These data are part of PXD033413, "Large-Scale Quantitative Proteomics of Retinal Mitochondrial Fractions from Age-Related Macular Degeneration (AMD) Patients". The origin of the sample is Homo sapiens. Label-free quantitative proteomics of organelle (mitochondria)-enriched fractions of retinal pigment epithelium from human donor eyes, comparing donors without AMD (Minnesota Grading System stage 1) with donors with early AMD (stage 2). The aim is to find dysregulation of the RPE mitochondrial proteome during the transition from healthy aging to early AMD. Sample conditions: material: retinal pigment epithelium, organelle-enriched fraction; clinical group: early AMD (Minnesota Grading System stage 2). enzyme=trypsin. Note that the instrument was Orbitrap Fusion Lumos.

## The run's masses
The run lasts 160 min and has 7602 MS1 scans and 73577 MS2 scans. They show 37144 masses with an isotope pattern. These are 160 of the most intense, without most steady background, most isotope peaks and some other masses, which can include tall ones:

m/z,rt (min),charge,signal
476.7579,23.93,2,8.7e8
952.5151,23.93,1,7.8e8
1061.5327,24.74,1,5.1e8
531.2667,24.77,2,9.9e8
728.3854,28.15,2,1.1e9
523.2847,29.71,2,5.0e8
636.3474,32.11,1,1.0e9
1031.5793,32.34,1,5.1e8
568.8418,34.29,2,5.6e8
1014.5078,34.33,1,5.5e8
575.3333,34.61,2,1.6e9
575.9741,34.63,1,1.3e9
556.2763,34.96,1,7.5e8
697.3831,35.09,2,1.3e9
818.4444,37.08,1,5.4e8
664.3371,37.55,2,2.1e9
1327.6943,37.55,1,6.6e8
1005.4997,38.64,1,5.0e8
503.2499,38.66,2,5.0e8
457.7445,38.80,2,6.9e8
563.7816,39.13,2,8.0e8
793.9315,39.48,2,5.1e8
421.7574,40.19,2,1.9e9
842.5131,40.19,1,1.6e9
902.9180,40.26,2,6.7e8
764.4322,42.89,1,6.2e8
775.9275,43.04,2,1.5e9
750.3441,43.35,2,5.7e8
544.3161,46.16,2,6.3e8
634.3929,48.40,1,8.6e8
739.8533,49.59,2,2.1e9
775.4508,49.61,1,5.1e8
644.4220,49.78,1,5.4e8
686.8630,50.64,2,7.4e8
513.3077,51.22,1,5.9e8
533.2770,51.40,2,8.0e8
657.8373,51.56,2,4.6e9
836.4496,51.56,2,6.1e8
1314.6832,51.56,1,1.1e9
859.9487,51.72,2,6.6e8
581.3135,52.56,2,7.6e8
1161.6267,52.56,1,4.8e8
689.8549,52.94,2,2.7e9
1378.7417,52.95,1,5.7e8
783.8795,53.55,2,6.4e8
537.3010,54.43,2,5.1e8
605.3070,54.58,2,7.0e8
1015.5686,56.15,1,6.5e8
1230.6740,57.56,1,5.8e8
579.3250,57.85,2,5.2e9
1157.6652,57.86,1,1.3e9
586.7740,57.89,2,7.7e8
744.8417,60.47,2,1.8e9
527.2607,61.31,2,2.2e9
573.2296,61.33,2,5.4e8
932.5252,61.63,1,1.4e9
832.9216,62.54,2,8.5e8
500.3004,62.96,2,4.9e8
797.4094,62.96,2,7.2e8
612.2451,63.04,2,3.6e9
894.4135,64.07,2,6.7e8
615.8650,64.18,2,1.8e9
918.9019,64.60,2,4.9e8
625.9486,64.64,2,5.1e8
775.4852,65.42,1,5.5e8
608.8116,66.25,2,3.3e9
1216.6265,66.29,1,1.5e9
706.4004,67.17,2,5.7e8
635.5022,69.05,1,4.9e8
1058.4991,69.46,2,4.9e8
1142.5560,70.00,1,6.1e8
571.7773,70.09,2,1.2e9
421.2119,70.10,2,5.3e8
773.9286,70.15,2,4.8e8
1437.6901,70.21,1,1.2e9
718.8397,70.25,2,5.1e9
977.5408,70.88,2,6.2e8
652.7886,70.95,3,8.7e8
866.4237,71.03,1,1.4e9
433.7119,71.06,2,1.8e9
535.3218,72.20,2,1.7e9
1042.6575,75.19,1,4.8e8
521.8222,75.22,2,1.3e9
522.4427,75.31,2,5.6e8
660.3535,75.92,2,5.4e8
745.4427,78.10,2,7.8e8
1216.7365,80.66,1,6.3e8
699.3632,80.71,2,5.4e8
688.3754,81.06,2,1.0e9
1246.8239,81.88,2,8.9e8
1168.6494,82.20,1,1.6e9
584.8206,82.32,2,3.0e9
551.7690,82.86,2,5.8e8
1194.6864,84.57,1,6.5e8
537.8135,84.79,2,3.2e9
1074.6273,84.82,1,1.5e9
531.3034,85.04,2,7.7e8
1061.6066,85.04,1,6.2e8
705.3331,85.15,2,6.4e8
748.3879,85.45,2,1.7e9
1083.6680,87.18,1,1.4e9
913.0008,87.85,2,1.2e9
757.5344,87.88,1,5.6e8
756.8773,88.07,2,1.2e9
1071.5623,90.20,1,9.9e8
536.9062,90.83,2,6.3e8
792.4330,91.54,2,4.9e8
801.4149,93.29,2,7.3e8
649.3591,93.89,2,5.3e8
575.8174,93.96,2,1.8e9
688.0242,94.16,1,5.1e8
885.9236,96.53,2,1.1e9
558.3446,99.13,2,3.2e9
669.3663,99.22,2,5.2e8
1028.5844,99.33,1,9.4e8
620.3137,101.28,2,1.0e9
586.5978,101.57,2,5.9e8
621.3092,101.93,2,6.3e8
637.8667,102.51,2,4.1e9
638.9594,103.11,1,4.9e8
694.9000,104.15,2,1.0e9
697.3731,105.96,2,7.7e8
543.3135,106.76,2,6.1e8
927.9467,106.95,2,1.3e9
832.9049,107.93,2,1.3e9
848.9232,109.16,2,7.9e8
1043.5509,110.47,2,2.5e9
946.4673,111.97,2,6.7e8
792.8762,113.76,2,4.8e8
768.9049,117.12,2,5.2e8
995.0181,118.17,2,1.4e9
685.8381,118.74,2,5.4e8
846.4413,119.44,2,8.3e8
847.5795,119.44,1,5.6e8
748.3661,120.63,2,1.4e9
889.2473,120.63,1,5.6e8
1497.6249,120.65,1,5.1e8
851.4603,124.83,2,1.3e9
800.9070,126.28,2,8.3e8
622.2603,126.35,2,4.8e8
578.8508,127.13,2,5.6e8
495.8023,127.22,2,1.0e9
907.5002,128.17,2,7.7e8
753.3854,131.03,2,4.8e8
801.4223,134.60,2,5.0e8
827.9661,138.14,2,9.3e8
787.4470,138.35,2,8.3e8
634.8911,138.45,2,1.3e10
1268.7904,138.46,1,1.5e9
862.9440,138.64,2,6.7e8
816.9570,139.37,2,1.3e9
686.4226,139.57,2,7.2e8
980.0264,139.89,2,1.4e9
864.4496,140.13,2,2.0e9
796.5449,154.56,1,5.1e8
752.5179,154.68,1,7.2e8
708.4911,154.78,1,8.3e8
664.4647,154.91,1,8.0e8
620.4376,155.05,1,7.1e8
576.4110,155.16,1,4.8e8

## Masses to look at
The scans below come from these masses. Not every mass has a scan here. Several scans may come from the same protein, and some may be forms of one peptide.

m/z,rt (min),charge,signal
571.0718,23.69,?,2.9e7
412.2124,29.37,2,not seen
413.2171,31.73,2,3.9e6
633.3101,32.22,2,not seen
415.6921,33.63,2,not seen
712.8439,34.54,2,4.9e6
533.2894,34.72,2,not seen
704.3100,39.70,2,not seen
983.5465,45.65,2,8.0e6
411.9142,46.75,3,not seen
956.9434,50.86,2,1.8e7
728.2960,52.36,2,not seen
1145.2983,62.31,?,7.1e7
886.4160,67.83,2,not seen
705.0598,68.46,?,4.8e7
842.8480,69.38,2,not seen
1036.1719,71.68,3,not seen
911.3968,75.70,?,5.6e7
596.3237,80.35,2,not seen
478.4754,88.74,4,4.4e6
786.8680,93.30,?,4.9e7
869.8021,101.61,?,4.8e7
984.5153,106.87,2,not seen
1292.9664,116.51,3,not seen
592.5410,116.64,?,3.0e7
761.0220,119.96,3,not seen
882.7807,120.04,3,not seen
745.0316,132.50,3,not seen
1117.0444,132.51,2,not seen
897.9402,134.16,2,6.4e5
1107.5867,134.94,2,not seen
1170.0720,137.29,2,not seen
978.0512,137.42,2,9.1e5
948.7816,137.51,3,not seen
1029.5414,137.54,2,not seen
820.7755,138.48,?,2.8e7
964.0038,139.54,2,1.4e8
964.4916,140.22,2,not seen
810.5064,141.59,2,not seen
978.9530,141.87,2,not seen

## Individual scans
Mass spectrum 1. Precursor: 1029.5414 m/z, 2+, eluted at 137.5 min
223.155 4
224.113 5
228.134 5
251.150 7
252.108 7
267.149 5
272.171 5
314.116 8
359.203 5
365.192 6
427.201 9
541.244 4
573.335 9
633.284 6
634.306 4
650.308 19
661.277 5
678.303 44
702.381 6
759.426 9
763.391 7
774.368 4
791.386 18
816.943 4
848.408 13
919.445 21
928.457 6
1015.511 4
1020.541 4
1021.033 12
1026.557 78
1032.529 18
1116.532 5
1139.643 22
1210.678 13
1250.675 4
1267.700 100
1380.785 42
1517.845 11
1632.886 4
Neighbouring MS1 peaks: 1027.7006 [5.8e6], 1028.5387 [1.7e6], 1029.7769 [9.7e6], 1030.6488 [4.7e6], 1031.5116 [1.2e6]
Call: C[Pyro-carbamidomethyl]AVLNHLGALPNIELTSPR
Estimated confidence: 70%
From: Monoacylglycerol lipase ABHD2 (ABHD2, P08910), if the peptide is right
Fragment assignments: 223.155 internal-HL-CO; 224.113 internal-NH-CO; 228.134 internal-LN; 251.150 internal-HL; 252.108 internal-NH; 272.171 y2; 314.116 b3; 359.203 y3; 365.192 internal-LNH; 427.201 b4; 541.244 b5; 573.335 y5; 650.308 a6; 661.277 b6-NH3; 678.303 b6; 702.381 y6; 759.426 y14²⁺; 763.391 a7; 791.386 b7; 848.408 b8; 919.445 b9; 1015.511 b10-NH3; 1020.541 p-H2O²⁺; 1021.033 p-NH3²⁺; 1026.557 y9; 1032.529 b10; 1139.643 y10; 1210.678 y11; 1250.675 y12-NH3; 1267.700 y12; 1380.785 y13; 1517.845 y14

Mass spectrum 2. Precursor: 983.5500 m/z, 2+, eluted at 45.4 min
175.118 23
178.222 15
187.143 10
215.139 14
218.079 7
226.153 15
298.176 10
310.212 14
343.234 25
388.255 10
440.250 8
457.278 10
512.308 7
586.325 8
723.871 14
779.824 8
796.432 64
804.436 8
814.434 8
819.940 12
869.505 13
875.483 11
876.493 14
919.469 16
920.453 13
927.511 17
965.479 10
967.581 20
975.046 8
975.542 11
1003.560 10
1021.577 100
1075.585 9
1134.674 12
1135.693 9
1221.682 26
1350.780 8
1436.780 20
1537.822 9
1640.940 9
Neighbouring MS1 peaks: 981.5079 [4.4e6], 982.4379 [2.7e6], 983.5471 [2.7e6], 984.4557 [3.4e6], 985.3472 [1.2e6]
Call: LTLTTSQSLPKPSSHGLAK
Estimated confidence: 99%
From: Hyccin (HYCC1, Q9BYI3)
Fragment assignments: 187.143 a2; 215.139 b2; 226.153 internal-PK; 298.176 internal-SLP; 310.212 b3-H2O; 388.255 y4; 512.308 b5-H2O; 796.432 y8; 814.434 b8-H2O; 819.940 y16²⁺; 876.493 y17²⁺; 927.511 b9-H2O; 975.046 p-NH3²⁺; 975.542 p-NH3²⁺ iso1; 1003.560 y10-H2O; 1021.577 y10; 1134.674 y11; 1221.682 y12; 1436.780 y14; 1537.822 y15

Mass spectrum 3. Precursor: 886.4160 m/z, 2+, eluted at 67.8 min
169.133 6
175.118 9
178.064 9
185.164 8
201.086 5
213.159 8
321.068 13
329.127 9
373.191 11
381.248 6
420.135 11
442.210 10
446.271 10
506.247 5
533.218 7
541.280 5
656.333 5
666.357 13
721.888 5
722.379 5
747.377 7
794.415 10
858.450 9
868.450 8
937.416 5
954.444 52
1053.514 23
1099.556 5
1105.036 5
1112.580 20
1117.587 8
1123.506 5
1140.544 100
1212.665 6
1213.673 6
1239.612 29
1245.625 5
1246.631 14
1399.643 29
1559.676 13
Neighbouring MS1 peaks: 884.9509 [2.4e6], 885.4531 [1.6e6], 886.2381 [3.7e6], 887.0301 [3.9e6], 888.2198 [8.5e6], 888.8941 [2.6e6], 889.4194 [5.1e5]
Call: VLC[Carbamidomethyl]C[Carbamidomethyl]VSVC[Carbamidomethyl]QGYSALR
Estimated confidence: 99%
From: Monoacylglycerol lipase ABHD2 (ABHD2, P08910)
Fragment assignments: 175.118 y1; 185.164 a2; 213.159 b2; 321.068 internal-C[Carbamidomethyl]C[Carbamidomethyl]; 373.191 b3; 420.135 internal-C[Carbamidomethyl]C[Carbamidomethyl]V; 446.271 y4; 533.218 b4; 666.357 y6; 794.415 y7; 937.416 y8-NH3; 954.444 y8; 1053.514 y9; 1140.544 y10; 1239.612 y11; 1399.643 y12; 1559.676 y13

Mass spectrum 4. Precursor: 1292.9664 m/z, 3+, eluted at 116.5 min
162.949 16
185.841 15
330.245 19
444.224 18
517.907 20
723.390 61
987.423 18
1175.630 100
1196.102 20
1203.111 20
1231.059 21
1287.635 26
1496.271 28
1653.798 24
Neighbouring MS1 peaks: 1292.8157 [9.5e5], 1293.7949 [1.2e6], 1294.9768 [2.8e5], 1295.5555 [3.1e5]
Call: AEEELDAEVLEVFHPTHEWQALQPGQAVPAGSHVR
Estimated confidence: 60%
From: Nucleotide exchange factor SIL1 (SIL1, Q9H173), if the peptide is right
Fragment assignments: 723.390 y7; 1175.630 y12; 1231.059 b21²⁺; 1287.635 b22²⁺

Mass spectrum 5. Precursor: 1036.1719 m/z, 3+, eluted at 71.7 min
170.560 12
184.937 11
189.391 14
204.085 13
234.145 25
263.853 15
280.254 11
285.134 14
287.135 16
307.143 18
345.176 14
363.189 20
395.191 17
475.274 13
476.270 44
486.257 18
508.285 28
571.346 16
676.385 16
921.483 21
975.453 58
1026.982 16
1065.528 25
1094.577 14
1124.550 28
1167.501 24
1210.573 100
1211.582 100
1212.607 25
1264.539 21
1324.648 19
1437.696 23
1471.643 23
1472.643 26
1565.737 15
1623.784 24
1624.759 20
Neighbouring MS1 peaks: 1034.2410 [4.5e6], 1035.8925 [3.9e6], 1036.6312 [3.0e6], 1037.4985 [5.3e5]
Call: no reliable match

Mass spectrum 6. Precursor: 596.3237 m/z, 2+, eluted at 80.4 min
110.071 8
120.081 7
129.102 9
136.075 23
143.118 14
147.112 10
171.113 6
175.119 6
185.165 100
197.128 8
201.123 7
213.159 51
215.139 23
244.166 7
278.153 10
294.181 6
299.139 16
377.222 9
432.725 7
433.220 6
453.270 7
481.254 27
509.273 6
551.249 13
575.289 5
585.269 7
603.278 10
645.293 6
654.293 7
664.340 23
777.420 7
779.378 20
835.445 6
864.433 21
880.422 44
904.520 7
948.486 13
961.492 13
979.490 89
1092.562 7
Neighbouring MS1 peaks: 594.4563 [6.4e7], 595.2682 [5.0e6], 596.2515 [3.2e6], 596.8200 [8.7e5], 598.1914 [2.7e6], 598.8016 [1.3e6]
Call: VIVTDTWVMK
Estimated confidence: 99%
From: E3 ubiquitin-protein ligase TM129 (TMEM129, A0AVI4)
Fragment assignments: 129.102 y1-H2O; 147.112 y1; 185.165 a2; 201.123 internal-VT; 213.159 b2; 278.153 y2; 377.222 y3; 779.378 y6; 880.422 y7; 979.490 y8

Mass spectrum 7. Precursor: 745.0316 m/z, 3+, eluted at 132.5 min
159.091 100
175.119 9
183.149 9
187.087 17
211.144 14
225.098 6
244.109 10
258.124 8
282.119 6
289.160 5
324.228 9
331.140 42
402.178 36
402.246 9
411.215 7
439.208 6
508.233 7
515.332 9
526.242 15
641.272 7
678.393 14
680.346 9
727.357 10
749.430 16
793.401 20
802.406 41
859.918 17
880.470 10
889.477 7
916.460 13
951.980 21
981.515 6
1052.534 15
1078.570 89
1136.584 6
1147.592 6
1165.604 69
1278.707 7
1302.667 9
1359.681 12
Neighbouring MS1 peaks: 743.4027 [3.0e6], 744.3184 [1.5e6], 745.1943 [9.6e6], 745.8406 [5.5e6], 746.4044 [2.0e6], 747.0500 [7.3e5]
Call: SGWAIDPFGHSPTMAYLLNR
Estimated confidence: 99%
From: Alpha-mannosidase 2 (MAN2A1, Q16706)
Fragment assignments: 159.091 immonium W; 175.119 y1; 225.098 internal-HS; 244.109 internal-GW; 258.124 internal-WA; 282.119 internal-GHS; 289.160 y2; 331.140 b3; 402.178 b4; 402.246 y3; 439.208 internal-PFGH; 515.332 y4; 526.242 internal-PFGHS; 678.393 y5; 680.346 y12²⁺; 749.430 y6; 793.401 y14-H2O²⁺; 802.406 y14²⁺; 859.918 y15²⁺; 880.470 y7; 916.460 y16²⁺; 951.980 y17²⁺; 981.515 y8; 1078.570 y9; 1147.592 y10-H2O; 1165.604 y10; 1302.667 y11; 1359.681 y12

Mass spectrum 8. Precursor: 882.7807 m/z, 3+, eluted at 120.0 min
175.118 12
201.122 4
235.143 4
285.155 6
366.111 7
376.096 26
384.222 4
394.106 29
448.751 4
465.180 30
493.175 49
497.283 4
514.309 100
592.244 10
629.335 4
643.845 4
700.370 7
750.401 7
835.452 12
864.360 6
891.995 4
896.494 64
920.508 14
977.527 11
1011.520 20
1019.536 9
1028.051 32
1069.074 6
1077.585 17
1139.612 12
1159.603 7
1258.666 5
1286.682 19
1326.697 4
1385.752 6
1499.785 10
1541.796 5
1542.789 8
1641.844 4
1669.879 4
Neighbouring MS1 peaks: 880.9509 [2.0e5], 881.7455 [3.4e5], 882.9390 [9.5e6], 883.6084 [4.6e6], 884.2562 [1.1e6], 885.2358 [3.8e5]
Call: C[Pyro-carbamidomethyl]SYVVTNGLGINVFKDPVADPNKR
Estimated confidence: 70%
From: Nicotinamide phosphoribosyltransferase (NAMPT, P43490), if the peptide is right
Fragment assignments: 175.118 y1; 201.122 internal-VT; 285.155 internal-NGL; 366.111 a3; 376.096 b3-H2O; 384.222 internal-GINV; 394.106 b3; 448.751 y8²⁺; 465.180 a4; 493.175 b4; 497.283 y4-NH3; 514.309 y4; 592.244 b5; 629.335 y5; 643.845 y11²⁺; 700.370 y6; 750.401 y13²⁺; 835.452 y15²⁺; 864.360 b8; 891.995 y16²⁺; 896.494 y8; 920.508 y17²⁺; 977.527 y18²⁺; 1011.520 y9; 1019.536 y19-NH3²⁺; 1028.051 y19²⁺; 1069.074 y20-NH3²⁺; 1077.585 y20²⁺; 1139.612 y10; 1286.682 y11; 1385.752 y12; 1499.785 y13

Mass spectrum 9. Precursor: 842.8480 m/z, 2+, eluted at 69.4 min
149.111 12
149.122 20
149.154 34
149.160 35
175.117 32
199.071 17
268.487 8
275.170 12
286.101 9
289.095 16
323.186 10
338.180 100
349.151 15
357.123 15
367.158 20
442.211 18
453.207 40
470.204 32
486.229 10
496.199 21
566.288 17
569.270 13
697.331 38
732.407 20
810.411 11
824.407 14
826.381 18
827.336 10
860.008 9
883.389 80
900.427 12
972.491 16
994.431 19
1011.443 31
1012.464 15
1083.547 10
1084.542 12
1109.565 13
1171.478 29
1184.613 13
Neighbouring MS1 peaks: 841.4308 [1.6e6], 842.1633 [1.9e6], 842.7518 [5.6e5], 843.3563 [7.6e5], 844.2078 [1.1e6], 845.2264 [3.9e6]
Call: [Gln->pyro-Glu]-QVSSEC[Carbamidomethyl]QGEMLDYR
Estimated confidence: 99%
From: Golgi apparatus protein 1 (GLG1, Q92896)
Fragment assignments: 175.117 y1; 289.095 internal-C[Carbamidomethyl]Q; 338.180 y2; 367.158 b4-H2O; 453.207 y3; 496.199 b5-H2O; 566.288 y4; 697.331 y5; 826.381 y6; 883.389 y7; 994.431 y8-NH3; 1011.443 y8; 1171.478 y9

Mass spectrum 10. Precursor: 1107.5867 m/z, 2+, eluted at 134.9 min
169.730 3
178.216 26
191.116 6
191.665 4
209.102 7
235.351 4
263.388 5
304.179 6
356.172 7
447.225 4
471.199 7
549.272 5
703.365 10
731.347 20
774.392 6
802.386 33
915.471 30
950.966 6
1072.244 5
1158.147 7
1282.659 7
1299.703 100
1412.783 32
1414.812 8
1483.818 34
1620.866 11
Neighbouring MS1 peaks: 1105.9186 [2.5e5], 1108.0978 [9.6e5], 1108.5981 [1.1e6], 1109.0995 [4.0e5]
Call: AFLDFHALPYQVVEVNPVR
Estimated confidence: 90%
From: Prostaglandin E synthase 2 (PTGES2, Q9H7Z7)
Fragment assignments: 191.116 a2; 209.102 internal-HA; 356.172 internal-FHA; 447.225 b4; 471.199 internal-DFHA; 731.347 b6; 774.392 a7; 802.386 b7; 915.471 b8; 1282.659 y11-NH3; 1299.703 y11; 1412.783 y12; 1483.818 y13; 1620.866 y14

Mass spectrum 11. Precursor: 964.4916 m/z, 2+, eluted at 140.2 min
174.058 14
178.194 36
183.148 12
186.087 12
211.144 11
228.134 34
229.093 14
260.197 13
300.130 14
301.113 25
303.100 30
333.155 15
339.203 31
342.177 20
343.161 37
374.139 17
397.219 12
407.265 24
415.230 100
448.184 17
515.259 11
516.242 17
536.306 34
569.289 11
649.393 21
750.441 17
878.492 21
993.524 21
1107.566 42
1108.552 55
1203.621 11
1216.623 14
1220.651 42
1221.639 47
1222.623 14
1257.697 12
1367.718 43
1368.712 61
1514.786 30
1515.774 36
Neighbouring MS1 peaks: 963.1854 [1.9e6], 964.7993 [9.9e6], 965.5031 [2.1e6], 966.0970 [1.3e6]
Call: INN[Deamidated]AFFLNDQTLEFLK
Estimated confidence: 90%
From: Collectrin (CLTRN, Q9HBJ8)
Fragment assignments: 228.134 b2; 260.197 y2; 301.113 internal-NN[Deamidated]A; 343.161 b3; 407.265 y3; 448.184 internal-NN[Deamidated]AF; 536.306 y4; 649.393 y5; 750.441 y6; 878.492 y7; 993.524 y8; 1107.566 y9; 1203.621 y10-NH3; 1220.651 y10; 1367.718 y11; 1368.712 y11 iso1; 1514.786 y12

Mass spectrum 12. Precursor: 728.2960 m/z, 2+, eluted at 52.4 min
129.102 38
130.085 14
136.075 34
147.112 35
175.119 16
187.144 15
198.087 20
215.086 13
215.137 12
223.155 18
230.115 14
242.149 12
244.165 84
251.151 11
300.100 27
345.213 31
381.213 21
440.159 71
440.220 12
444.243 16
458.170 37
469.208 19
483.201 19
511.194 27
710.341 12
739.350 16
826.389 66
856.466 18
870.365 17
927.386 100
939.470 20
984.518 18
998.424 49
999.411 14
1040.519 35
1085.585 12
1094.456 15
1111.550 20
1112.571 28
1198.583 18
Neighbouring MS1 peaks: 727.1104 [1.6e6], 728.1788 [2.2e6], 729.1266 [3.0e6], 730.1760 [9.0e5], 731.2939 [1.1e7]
Call: C[Pyro-carbamidomethyl]VGGTAGC[Carbamidomethyl]DSYTPK
Estimated confidence: 70%
From: Store-operated calcium entry-associated regulatory factor (SARAF, Q96BY9), if the peptide is right
Fragment assignments: 129.102 y1-H2O; 130.085 y1-NH3; 136.075 immonium Y; 147.112 y1; 215.086 a2; 230.115 internal-GTA; 244.165 y2; 300.100 b3; 345.213 y3; 440.159 b5-H2O; 458.170 b5; 511.194 b6-H2O; 710.341 y6; 870.365 y7; 927.386 y8; 998.424 y9

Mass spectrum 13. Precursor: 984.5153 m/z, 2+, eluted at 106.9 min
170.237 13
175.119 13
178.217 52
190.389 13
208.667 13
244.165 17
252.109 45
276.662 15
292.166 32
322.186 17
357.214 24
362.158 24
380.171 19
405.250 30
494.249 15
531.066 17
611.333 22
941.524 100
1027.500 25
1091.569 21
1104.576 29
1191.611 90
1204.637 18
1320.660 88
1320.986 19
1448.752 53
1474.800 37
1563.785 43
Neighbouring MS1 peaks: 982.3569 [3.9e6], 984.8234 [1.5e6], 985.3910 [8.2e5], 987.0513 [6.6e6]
Call: YKLDKESYPVFYLFR
Estimated confidence: 99%
From: Endoplasmic reticulum resident protein 29 (ERP29, P30040)
Fragment assignments: 175.119 y1; 292.166 b2; 322.186 y2; 357.214 internal-KLD; 405.250 b3; 941.524 y7; 1027.500 b8; 1104.576 y8; 1191.611 y9; 1320.660 y10; 1448.752 y11; 1563.785 y12

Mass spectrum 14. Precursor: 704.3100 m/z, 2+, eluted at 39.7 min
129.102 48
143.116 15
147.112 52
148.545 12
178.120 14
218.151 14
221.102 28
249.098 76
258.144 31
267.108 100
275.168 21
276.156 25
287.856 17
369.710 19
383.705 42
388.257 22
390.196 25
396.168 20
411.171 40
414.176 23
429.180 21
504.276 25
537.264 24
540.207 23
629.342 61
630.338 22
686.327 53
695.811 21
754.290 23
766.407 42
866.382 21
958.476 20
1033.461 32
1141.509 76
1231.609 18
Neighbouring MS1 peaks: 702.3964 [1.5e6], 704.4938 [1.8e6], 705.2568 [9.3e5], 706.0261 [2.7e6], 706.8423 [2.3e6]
Call: EHFQDDVFNEK
Estimated confidence: 99%
From: Nicotinamide phosphoribosyltransferase (NAMPT, P43490)
Fragment assignments: 129.102 y1-H2O; 147.112 y1; 249.098 b2-H2O; 258.144 y2-H2O; 267.108 b2; 276.156 y2; 390.196 y3; 396.168 b3-H2O; 414.176 b3; 537.264 y4; 866.382 y7; 1141.509 y9

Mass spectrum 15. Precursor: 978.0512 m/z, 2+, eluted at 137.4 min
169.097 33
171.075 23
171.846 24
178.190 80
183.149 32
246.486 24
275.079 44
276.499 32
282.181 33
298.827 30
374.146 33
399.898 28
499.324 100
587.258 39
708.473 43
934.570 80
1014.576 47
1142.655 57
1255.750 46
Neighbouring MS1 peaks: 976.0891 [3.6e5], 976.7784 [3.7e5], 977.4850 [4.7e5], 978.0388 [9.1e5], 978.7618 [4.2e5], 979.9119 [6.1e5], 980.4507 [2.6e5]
Call: NC[Carbamidomethyl]VNVLITTTQLVPALAK
Estimated confidence: 90%
From: Protein phosphatase EYA3 (EYA3, Q99504)
Fragment assignments: 275.079 b2; 282.181 internal-PAL; 374.146 b3; 499.324 y5; 587.258 b5; 1142.655 y11; 1255.750 y12

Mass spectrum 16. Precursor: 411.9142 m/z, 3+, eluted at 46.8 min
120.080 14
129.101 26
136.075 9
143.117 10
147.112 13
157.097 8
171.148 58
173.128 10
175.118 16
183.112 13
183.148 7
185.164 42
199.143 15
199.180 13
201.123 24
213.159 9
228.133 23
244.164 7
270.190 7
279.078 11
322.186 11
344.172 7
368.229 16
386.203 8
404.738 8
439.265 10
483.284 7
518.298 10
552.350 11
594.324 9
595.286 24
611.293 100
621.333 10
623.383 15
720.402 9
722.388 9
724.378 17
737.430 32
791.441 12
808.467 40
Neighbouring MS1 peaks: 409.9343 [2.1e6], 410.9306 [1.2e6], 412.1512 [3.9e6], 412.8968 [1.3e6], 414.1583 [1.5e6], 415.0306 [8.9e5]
Call: LRLNPDVLS[Dehydrated]PK
Estimated confidence: 85%
From: Cytochrome P450 11B2, mitochondrial (CYP11B2, P19099)
Fragment assignments: 129.101 y1-H2O; 147.112 y1; 157.097 y3²⁺; 244.164 y2; 270.190 b2; 322.186 y9³⁺; 404.738 b7²⁺; 720.402 y7-NH3; 737.430 y7; 791.441 b7-NH3; 808.467 b7

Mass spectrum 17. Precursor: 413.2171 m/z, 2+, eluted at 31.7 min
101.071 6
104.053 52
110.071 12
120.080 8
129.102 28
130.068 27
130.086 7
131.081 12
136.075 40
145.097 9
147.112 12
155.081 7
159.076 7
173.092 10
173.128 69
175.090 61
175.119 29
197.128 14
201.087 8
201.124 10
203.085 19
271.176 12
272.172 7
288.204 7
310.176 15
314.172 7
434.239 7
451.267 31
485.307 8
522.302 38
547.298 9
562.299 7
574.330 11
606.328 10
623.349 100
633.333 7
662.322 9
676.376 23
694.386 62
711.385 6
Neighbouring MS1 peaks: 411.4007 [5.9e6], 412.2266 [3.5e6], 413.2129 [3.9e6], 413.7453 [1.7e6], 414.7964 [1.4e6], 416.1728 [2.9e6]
Call: MATAYIR
Estimated confidence: 99%
From: Beta,beta-carotene 15,15'-dioxygenase (BCO1, Q9HAY6)
Fragment assignments: 104.053 immonium M; 136.075 immonium Y; 145.097 internal-AT-CO; 155.081 internal-AT-H2O; 173.092 internal-AT; 175.090 a2; 175.119 y1; 203.085 b2; 271.176 y2-NH3; 288.204 y2; 434.239 y3-NH3; 451.267 y3; 522.302 y4; 606.328 y5-NH3; 623.349 y5; 676.376 y6-H2O; 694.386 y6

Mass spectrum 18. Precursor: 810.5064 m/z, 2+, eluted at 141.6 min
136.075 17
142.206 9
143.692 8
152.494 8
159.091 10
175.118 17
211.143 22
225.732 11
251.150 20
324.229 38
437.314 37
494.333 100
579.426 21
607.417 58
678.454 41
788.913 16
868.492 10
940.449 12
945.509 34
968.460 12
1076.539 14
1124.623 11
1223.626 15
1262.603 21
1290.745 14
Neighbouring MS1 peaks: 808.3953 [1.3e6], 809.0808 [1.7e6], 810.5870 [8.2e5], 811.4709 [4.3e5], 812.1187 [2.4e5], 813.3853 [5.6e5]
Call: no reliable match

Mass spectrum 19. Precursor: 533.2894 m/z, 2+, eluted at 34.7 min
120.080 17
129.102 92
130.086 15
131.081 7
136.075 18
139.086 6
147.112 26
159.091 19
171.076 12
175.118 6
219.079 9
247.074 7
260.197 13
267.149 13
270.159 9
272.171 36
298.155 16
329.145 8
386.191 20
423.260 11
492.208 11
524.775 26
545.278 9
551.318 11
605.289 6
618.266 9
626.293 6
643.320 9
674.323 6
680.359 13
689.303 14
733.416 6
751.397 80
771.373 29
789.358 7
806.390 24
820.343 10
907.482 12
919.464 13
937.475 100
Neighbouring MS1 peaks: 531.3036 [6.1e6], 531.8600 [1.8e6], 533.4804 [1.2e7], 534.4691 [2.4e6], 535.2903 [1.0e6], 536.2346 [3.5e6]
Call: KWAEQYLK
Estimated confidence: 99%
From: Endoplasmic reticulum resident protein 29 (ERP29, P30040)
Fragment assignments: 129.102 y1-H2O; 130.086 y1-NH3; 136.075 immonium Y; 147.112 y1; 159.091 immonium W; 260.197 y2; 298.155 b2-NH3; 329.145 internal-AEQ; 423.260 y3; 492.208 internal-AEQY; 524.775 p-NH3²⁺; 551.318 y4; 626.293 b5-NH3; 643.320 b5; 680.359 y5; 751.397 y6; 789.358 b6-NH3; 806.390 b6; 919.464 b7; 937.475 y7

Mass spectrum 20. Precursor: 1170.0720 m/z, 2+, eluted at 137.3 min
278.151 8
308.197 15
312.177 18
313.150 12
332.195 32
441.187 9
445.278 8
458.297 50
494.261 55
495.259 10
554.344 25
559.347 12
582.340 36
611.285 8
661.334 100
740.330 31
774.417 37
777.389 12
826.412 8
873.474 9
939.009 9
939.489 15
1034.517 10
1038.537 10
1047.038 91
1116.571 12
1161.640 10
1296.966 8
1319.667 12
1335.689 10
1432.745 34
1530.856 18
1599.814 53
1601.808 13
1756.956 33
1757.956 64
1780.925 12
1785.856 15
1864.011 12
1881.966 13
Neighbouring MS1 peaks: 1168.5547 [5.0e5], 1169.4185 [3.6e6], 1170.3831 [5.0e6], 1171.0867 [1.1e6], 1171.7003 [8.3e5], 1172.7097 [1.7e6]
Call: MDPPLGEPEGSLGWVLPNTAMK
Estimated confidence: 90%
From: Ras-related GTP-binding protein B (RRAGB, Q5VZM2)
Fragment assignments: 278.151 y2; 308.197 internal-PPL; 313.150 internal-PNT; 441.187 b4; 494.261 internal-PPLGE; 611.285 b6; 661.334 y6; 740.330 b7; 774.417 y7; 873.474 y8; 1038.537 y20-NH3²⁺; 1047.038 y20²⁺; 1116.571 y10; 1599.814 y15; 1785.856 y17; 1881.966 y18-NH3
Another precursor seems to contribute: AIFLHPEPFSIENGLLTPTLK, charge 2, m/z 1169.14; its peaks: 332.195 b3; 445.278 b4; 458.297 y4; 559.347 y5; 582.340 b5

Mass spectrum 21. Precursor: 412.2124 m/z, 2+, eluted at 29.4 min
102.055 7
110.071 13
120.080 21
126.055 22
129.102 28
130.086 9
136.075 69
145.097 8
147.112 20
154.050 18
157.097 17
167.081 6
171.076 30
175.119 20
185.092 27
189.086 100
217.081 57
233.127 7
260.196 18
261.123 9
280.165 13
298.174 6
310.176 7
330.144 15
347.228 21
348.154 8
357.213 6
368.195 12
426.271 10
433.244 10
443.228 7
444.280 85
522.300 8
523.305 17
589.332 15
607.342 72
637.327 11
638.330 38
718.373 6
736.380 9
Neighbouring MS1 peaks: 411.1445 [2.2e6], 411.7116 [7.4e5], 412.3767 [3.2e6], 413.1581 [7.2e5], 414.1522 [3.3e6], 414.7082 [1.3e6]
Call: SEYPSIK
Estimated confidence: 99%
From: NPC intracellular cholesterol transporter 2 (NPC2, P61916)
Fragment assignments: 102.055 immonium E; 129.102 y1-H2O; 130.086 y1-NH3; 136.075 immonium Y; 147.112 y1; 157.097 internal-PS-CO; 167.081 internal-PS-H2O; 185.092 internal-PS; 189.086 a2; 217.081 b2; 233.127 internal-YP-CO; 260.196 y2; 261.123 internal-YP; 280.165 internal-PSI-H2O; 298.174 internal-PSI; 330.144 internal-YPS-H2O; 347.228 y3; 348.154 internal-YPS; 426.271 y4-H2O; 444.280 y4; 589.332 y5-H2O; 607.342 y5; 718.373 y6-H2O; 736.380 y6

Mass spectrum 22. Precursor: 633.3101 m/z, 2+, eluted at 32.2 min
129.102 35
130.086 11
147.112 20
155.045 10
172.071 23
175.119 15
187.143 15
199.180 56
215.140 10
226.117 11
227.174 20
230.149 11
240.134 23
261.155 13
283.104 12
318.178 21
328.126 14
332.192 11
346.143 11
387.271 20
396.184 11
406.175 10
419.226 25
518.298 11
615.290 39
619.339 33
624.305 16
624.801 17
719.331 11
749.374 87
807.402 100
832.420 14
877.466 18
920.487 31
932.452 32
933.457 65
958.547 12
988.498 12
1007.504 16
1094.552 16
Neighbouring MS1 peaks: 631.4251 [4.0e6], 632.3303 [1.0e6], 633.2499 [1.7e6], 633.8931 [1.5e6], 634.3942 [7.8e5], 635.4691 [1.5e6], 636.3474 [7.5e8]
Call: GNSSLGMTVSANK
Estimated confidence: 99%
From: Multiple PDZ domain protein (MPDZ, O75970)
Fragment assignments: 129.102 y1-H2O; 130.086 y1-NH3; 147.112 y1; 155.045 b2-NH3; 172.071 b2; 261.155 y2; 328.126 b4-H2O; 332.192 y3; 419.226 y4; 518.298 y5; 619.339 y6; 624.305 p-H2O²⁺; 624.801 p-NH3²⁺; 807.402 y8; 920.487 y9; 1007.504 y10; 1094.552 y11

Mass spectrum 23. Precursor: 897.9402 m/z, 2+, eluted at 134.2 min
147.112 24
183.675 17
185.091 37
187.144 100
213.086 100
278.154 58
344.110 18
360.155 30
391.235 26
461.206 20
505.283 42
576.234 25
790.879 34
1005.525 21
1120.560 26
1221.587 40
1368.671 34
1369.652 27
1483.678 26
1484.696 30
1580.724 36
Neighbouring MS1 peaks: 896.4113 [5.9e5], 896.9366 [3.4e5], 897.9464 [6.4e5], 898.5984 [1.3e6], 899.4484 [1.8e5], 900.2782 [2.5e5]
Call: TIPDFTDNC[Carbamidomethyl]LINIMK
Estimated confidence: 99%
From: Beta,beta-carotene 15,15'-dioxygenase (BCO1, Q9HAY6)
Fragment assignments: 147.112 y1; 185.091 internal-PD-CO; 187.144 a2; 213.086 internal-PD; 278.154 y2; 360.155 internal-PDF; 391.235 y3; 461.206 internal-PDFT; 505.283 y4; 576.234 internal-PDFTD; 790.879 y13²⁺; 1005.525 y8; 1120.560 y9; 1221.587 y10; 1368.671 y11; 1483.678 y12; 1580.724 y13

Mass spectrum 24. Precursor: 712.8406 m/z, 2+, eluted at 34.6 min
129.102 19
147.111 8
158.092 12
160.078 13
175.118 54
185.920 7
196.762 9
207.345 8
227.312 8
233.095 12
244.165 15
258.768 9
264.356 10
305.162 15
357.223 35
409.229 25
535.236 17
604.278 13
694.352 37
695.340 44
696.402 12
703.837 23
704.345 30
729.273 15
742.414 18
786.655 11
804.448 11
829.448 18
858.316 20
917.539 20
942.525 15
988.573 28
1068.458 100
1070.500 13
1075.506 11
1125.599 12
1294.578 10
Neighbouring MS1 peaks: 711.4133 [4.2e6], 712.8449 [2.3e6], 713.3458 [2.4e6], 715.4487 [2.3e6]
Call: LSRPLEC[Carbamidomethyl]SC[Carbamidomethyl]FR
Estimated confidence: 90%
From: Ras-related GTP-binding protein B (RRAGB, Q5VZM2)
Fragment assignments: 158.092 y1-NH3; 175.118 y1; 305.162 y2-NH3; 357.223 b3; 604.278 y9-NH3²⁺; 696.402 b6; 703.837 p-H2O²⁺; 704.345 p-H2O²⁺ iso1; 729.273 y5; 858.316 y6; 1068.458 y8; 1294.578 y10-NH3

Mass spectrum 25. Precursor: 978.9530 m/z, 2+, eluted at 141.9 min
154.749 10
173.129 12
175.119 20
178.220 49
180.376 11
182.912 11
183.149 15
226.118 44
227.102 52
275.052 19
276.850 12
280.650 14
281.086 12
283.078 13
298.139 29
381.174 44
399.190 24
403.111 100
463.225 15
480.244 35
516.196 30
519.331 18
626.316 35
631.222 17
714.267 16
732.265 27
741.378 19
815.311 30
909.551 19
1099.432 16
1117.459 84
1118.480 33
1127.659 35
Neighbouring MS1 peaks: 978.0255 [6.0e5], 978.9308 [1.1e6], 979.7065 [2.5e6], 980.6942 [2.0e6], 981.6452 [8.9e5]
Call: C[Pyro-carbamidomethyl]MQLDTTGNLVPAETVQP
Estimated confidence: 40%
From: GATOR2 complex protein MIOS (MIOS, Q9NXC5), if the peptide is right
Fragment assignments: 226.118 y2-H2O; 227.102 y2-NH3; 275.052 b2; 298.139 internal-PAE; 399.190 internal-PAET; 403.111 b3; 516.196 b4; 626.316 y6-H2O; 631.222 b5; 732.265 b6; 741.378 y7; 815.311 b7-H2O; 1117.459 b10

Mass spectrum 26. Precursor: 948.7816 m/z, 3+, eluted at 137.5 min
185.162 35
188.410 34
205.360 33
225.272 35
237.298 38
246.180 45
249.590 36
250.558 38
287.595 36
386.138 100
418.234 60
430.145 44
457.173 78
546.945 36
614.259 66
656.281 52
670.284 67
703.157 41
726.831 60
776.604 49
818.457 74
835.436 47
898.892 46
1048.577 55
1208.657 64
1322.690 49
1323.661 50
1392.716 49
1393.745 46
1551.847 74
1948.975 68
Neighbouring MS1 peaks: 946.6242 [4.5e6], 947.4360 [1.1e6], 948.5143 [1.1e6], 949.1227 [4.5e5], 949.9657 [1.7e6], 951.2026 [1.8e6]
Call: C[Pyro-carbamidomethyl]ELAFLHTSHC[Carbamidomethyl]LASGEVMISSLGDVK
Estimated confidence: 40%
From: Methanethiol oxidase (SELENBP1, Q13228), if the peptide is right
Fragment assignments: 246.180 y2; 386.138 b3; 418.234 y4; 457.173 b4; 670.284 b11²⁺; 726.831 b12²⁺; 818.457 y8; 898.892 b16²⁺; 1048.577 y10; 1392.716 y14

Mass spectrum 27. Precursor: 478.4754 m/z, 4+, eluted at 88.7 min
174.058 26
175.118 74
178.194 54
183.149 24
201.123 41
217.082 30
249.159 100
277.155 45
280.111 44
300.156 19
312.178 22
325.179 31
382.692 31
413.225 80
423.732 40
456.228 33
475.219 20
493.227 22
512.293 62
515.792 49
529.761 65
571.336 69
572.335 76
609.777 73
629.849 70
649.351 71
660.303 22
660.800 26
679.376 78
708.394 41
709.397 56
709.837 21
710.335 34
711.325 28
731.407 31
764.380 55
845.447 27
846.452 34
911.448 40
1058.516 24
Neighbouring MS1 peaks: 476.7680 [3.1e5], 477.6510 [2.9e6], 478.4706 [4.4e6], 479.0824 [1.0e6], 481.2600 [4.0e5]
Call: IYSEVTC[Carbamidomethyl]FFDHVTHR
Estimated confidence: 99%
From: Alpha-mannosidase 2 (MAN2A1, Q16706)
Fragment assignments: 175.118 y1; 201.123 internal-VT; 217.082 internal-SE; 249.159 a2; 277.155 b2; 312.178 y2; 325.179 y5²⁺; 382.692 y6²⁺; 413.225 y3; 456.228 y7²⁺; 475.219 b4-H2O; 493.227 b4; 512.293 y4; 529.761 y8²⁺; 609.777 y9²⁺; 649.351 y5; 660.303 y10²⁺; 660.800 y10²⁺ iso1; 709.837 y11²⁺; 710.335 y11²⁺ iso1; 764.380 y6; 911.448 y7; 1058.516 y8

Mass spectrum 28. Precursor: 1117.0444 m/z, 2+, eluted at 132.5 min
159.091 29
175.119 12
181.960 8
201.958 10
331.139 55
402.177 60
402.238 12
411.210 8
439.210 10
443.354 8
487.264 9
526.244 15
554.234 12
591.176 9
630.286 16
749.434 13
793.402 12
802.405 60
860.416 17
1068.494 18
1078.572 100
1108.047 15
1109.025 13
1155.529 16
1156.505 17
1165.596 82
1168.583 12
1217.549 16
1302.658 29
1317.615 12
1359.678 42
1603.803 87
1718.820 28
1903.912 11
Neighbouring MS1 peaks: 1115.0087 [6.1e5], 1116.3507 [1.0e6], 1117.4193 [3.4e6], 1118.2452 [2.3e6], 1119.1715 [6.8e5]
The same neutral mass as scan 7, in a different charge state and at about the same time. Shared peaks include scan 7's y1, y3, y6, y9, y10, y11, y12 and y14²⁺.
Call: SGWAIDPFGHSPTMAYLLNR
Estimated confidence: 99%
From: Alpha-mannosidase 2 (MAN2A1, Q16706)
Fragment assignments: 159.091 immonium W; 175.119 y1; 331.139 b3; 402.177 b4; 402.238 y3; 439.210 internal-PFGH; 630.286 b6; 749.434 y6; 793.402 y14-H2O²⁺; 802.405 y14²⁺; 1068.494 b10; 1078.572 y9; 1108.047 p-H2O²⁺; 1155.529 b11; 1165.596 y10; 1302.658 y11; 1359.678 y12; 1603.803 y14; 1718.820 y15

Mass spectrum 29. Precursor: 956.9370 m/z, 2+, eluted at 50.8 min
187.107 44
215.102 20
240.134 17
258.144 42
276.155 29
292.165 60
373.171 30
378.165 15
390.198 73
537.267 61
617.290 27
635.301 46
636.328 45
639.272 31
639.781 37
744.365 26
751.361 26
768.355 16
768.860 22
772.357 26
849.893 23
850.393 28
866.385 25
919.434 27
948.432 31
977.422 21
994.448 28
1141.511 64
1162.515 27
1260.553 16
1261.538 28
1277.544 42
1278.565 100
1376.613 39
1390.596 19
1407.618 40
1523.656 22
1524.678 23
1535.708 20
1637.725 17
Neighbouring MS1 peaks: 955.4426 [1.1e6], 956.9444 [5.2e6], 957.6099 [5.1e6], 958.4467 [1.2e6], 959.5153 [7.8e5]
Relative to scan 14, this peptide measures about 505.25 Da heavier. The peaks in common include that scan's y2, y3, y4, y7 and y9. Moved by the same mass: that scan's b2 to 772.357 (b6 here), b3 to 919.434 (b7 here).
Call: DVYKEHFQDDVFNEK
Estimated confidence: 99%
From: Nicotinamide phosphoribosyltransferase (NAMPT, P43490)
Fragment assignments: 187.107 a2; 215.102 b2; 258.144 y2-H2O; 276.155 y2; 292.165 internal-YK; 373.171 y3-NH3; 378.165 b3; 390.198 y3; 537.267 y4; 617.290 b5-H2O; 635.301 b5; 636.328 y5; 639.272 b10²⁺; 639.781 y10²⁺; 744.365 a6; 751.361 y6; 768.355 y12²⁺; 768.860 y12²⁺ iso1; 772.357 b6; 849.893 y13²⁺; 850.393 y13²⁺ iso1; 866.385 y7; 919.434 b7; 948.432 p-NH3²⁺; 977.422 y8-NH3; 994.448 y8; 1141.511 y9; 1162.515 b9; 1260.553 y10-H2O; 1261.538 y10-NH3; 1277.544 b10; 1278.565 y10; 1376.613 b11; 1390.596 y11-NH3; 1407.618 y11; 1523.656 b12; 1535.708 y12; 1637.725 b13

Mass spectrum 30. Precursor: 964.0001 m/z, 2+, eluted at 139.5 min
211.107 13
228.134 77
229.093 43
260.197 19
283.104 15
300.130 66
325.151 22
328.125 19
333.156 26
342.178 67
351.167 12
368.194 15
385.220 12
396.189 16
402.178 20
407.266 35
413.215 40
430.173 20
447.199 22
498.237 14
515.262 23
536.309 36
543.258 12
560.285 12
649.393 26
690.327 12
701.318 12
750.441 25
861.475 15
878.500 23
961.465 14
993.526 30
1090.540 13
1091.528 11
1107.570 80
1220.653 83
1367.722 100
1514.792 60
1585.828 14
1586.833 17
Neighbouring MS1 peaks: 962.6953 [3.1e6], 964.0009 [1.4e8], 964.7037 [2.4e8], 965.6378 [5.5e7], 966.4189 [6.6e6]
Relative to scan 11, this peptide measures about 0.98 Da lighter. Recurring here: that scan's y5, y6, y7, y8, y9, y10, y11 and y12. Shifted by that mass: that scan's b3 to 342.178.
Call: INNAFFLNDQTLEFLK
Estimated confidence: 99%
From: Collectrin (CLTRN, Q9HBJ8)
Fragment assignments: 211.107 b2-NH3; 228.134 b2; 229.093 internal-NN; 260.197 y2; 300.130 internal-NNA; 325.151 b3-NH3; 333.156 internal-NAF; 342.178 b3; 385.220 a4; 396.189 b4-NH3; 407.266 y3; 413.215 b4; 447.199 internal-NNAF; 536.309 y4; 543.258 b5-NH3; 560.285 b5; 649.393 y5; 690.327 b6-NH3; 750.441 y6; 861.475 y7-NH3; 878.500 y7; 993.526 y8; 1090.540 y9-NH3; 1107.570 y9; 1220.653 y10; 1367.722 y11; 1514.792 y12; 1585.828 y13; 1586.833 y13 iso1

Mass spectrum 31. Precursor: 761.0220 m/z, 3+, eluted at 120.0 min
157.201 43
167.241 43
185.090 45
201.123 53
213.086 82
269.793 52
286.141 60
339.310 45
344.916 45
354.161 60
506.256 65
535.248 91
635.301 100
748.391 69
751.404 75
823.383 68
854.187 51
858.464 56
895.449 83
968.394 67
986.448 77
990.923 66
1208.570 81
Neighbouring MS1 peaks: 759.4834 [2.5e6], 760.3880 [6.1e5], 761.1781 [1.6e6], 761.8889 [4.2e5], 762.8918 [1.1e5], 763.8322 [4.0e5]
Call: DKLTYDSYSPDTFLEMDLK
Estimated confidence: 90%
From: Alpha-mannosidase 2 (MAN2A1, Q16706)
Fragment assignments: 506.256 y4; 635.301 y5; 748.391 y6; 823.383 b7; 895.449 y7; 986.448 b8; 1208.570 y10

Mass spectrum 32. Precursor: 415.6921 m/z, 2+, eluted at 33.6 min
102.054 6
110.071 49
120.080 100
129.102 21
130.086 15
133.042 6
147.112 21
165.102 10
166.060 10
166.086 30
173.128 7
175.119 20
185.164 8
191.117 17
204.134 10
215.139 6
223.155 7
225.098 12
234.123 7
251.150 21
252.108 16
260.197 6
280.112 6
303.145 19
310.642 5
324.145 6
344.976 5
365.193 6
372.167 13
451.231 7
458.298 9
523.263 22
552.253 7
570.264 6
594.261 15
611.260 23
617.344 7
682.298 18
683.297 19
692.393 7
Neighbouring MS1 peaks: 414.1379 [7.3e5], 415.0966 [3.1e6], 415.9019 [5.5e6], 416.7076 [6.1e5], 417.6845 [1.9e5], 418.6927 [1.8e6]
Call: GGHINDAF
Estimated confidence: 95%
From: Collectrin (CLTRN, Q9HBJ8)
Fragment assignments: 110.071 immonium H; 120.080 immonium F; 166.086 y1; 252.108 b3; 324.145 b7-H2O²⁺; 365.193 b4; 594.261 b6

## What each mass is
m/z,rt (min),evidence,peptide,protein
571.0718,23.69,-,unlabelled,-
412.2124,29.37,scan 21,SEYPSIK,NPC2
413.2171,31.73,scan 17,MATAYIR,BCO1
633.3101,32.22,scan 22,GNSSLGMTVSANK,MPDZ
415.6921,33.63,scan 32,GGHINDAF,CLTRN
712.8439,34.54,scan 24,LSRPLEC[Carbamidomethyl]SC[Carbamidomethyl]FR,RRAGB
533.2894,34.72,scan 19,KWAEQYLK,ERP29
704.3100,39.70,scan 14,EHFQDDVFNEK,NAMPT
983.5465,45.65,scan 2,LTLTTSQSLPKPSSHGLAK,HYCC1
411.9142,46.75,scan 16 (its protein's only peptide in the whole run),LRLNPDVLS[Dehydrated]PK,CYP11B2 (rests on one peptide)
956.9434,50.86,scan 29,DVYKEHFQDDVFNEK,NAMPT
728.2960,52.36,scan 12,C[Pyro-carbamidomethyl]VGGTAGC[Carbamidomethyl]DSYTPK (uncertain),"SARAF, if the peptide is right"
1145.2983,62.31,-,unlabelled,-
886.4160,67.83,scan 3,VLC[Carbamidomethyl]C[Carbamidomethyl]VSVC[Carbamidomethyl]QGYSALR,ABHD2
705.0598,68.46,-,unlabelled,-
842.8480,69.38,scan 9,[Gln->pyro-Glu]-QVSSEC[Carbamidomethyl]QGEMLDYR,GLG1
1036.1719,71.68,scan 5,unlabelled,-
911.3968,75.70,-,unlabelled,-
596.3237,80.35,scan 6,VIVTDTWVMK,TMEM129
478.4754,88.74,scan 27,IYSEVTC[Carbamidomethyl]FFDHVTHR,MAN2A1
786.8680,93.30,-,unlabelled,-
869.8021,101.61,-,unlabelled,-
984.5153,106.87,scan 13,YKLDKESYPVFYLFR,ERP29
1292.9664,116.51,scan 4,AEEELDAEVLEVFHPTHEWQALQPGQAVPAGSHVR (uncertain),"SIL1, if the peptide is right"
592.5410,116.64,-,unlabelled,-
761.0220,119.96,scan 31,DKLTYDSYSPDTFLEMDLK,MAN2A1
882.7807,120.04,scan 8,C[Pyro-carbamidomethyl]SYVVTNGLGINVFKDPVADPNKR (uncertain),"NAMPT, if the peptide is right"
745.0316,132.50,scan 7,SGWAIDPFGHSPTMAYLLNR,MAN2A1
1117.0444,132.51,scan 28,SGWAIDPFGHSPTMAYLLNR,MAN2A1
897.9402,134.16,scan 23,TIPDFTDNC[Carbamidomethyl]LINIMK,BCO1
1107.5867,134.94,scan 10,AFLDFHALPYQVVEVNPVR,PTGES2
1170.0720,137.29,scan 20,MDPPLGEPEGSLGWVLPNTAMK,RRAGB
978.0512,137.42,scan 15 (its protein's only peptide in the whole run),NC[Carbamidomethyl]VNVLITTTQLVPALAK,EYA3 (rests on one peptide)
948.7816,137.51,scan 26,C[Pyro-carbamidomethyl]ELAFLHTSHC[Carbamidomethyl]LASGEVMISSLGDVK (only a guess),"SELENBP1, if the peptide is right"
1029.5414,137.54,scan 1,C[Pyro-carbamidomethyl]AVLNHLGALPNIELTSPR (uncertain),"ABHD2, if the peptide is right"
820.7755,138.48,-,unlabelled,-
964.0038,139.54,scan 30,INNAFFLNDQTLEFLK,CLTRN
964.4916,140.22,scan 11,INN[Deamidated]AFFLNDQTLEFLK,CLTRN
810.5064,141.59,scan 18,unlabelled,-
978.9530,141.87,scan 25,C[Pyro-carbamidomethyl]MQLDTTGNLVPAETVQP (only a guess),"MIOS, if the peptide is right"

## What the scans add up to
- Scans 7, 27, 28 and 31: 3 peptides of Alpha-mannosidase 2 (MAN2A1, Q16706). These scans cover residues 284-303, 610-628 and 834-848 of its 1144 residues.
- Scans 11, 30 and 32: 2 peptides of Collectrin (CLTRN, Q9HBJ8). These scans cover residues 112-127 and 205-212 of its 222 residues.
- Scans 13 and 19: 2 peptides of Endoplasmic reticulum resident protein 29 (ERP29, P30040). These scans cover residues 108-122 and 197-204 of its 261 residues.
- Scans 14 and 29: 2 peptides of Nicotinamide phosphoribosyltransferase (NAMPT, P43490). These scans cover residues 85-99 of its 491 residues. Scan 8 may belong here too.
- Scans 17 and 23: 2 peptides of Beta,beta-carotene 15,15'-dioxygenase (BCO1, Q9HAY6). These scans cover residues 116-130 and 260-266 of its 547 residues.
- Scans 20 and 24: 2 peptides of Ras-related GTP-binding protein B (RRAGB, Q5VZM2). These scans cover residues 19-40 and 212-222 of its 374 residues.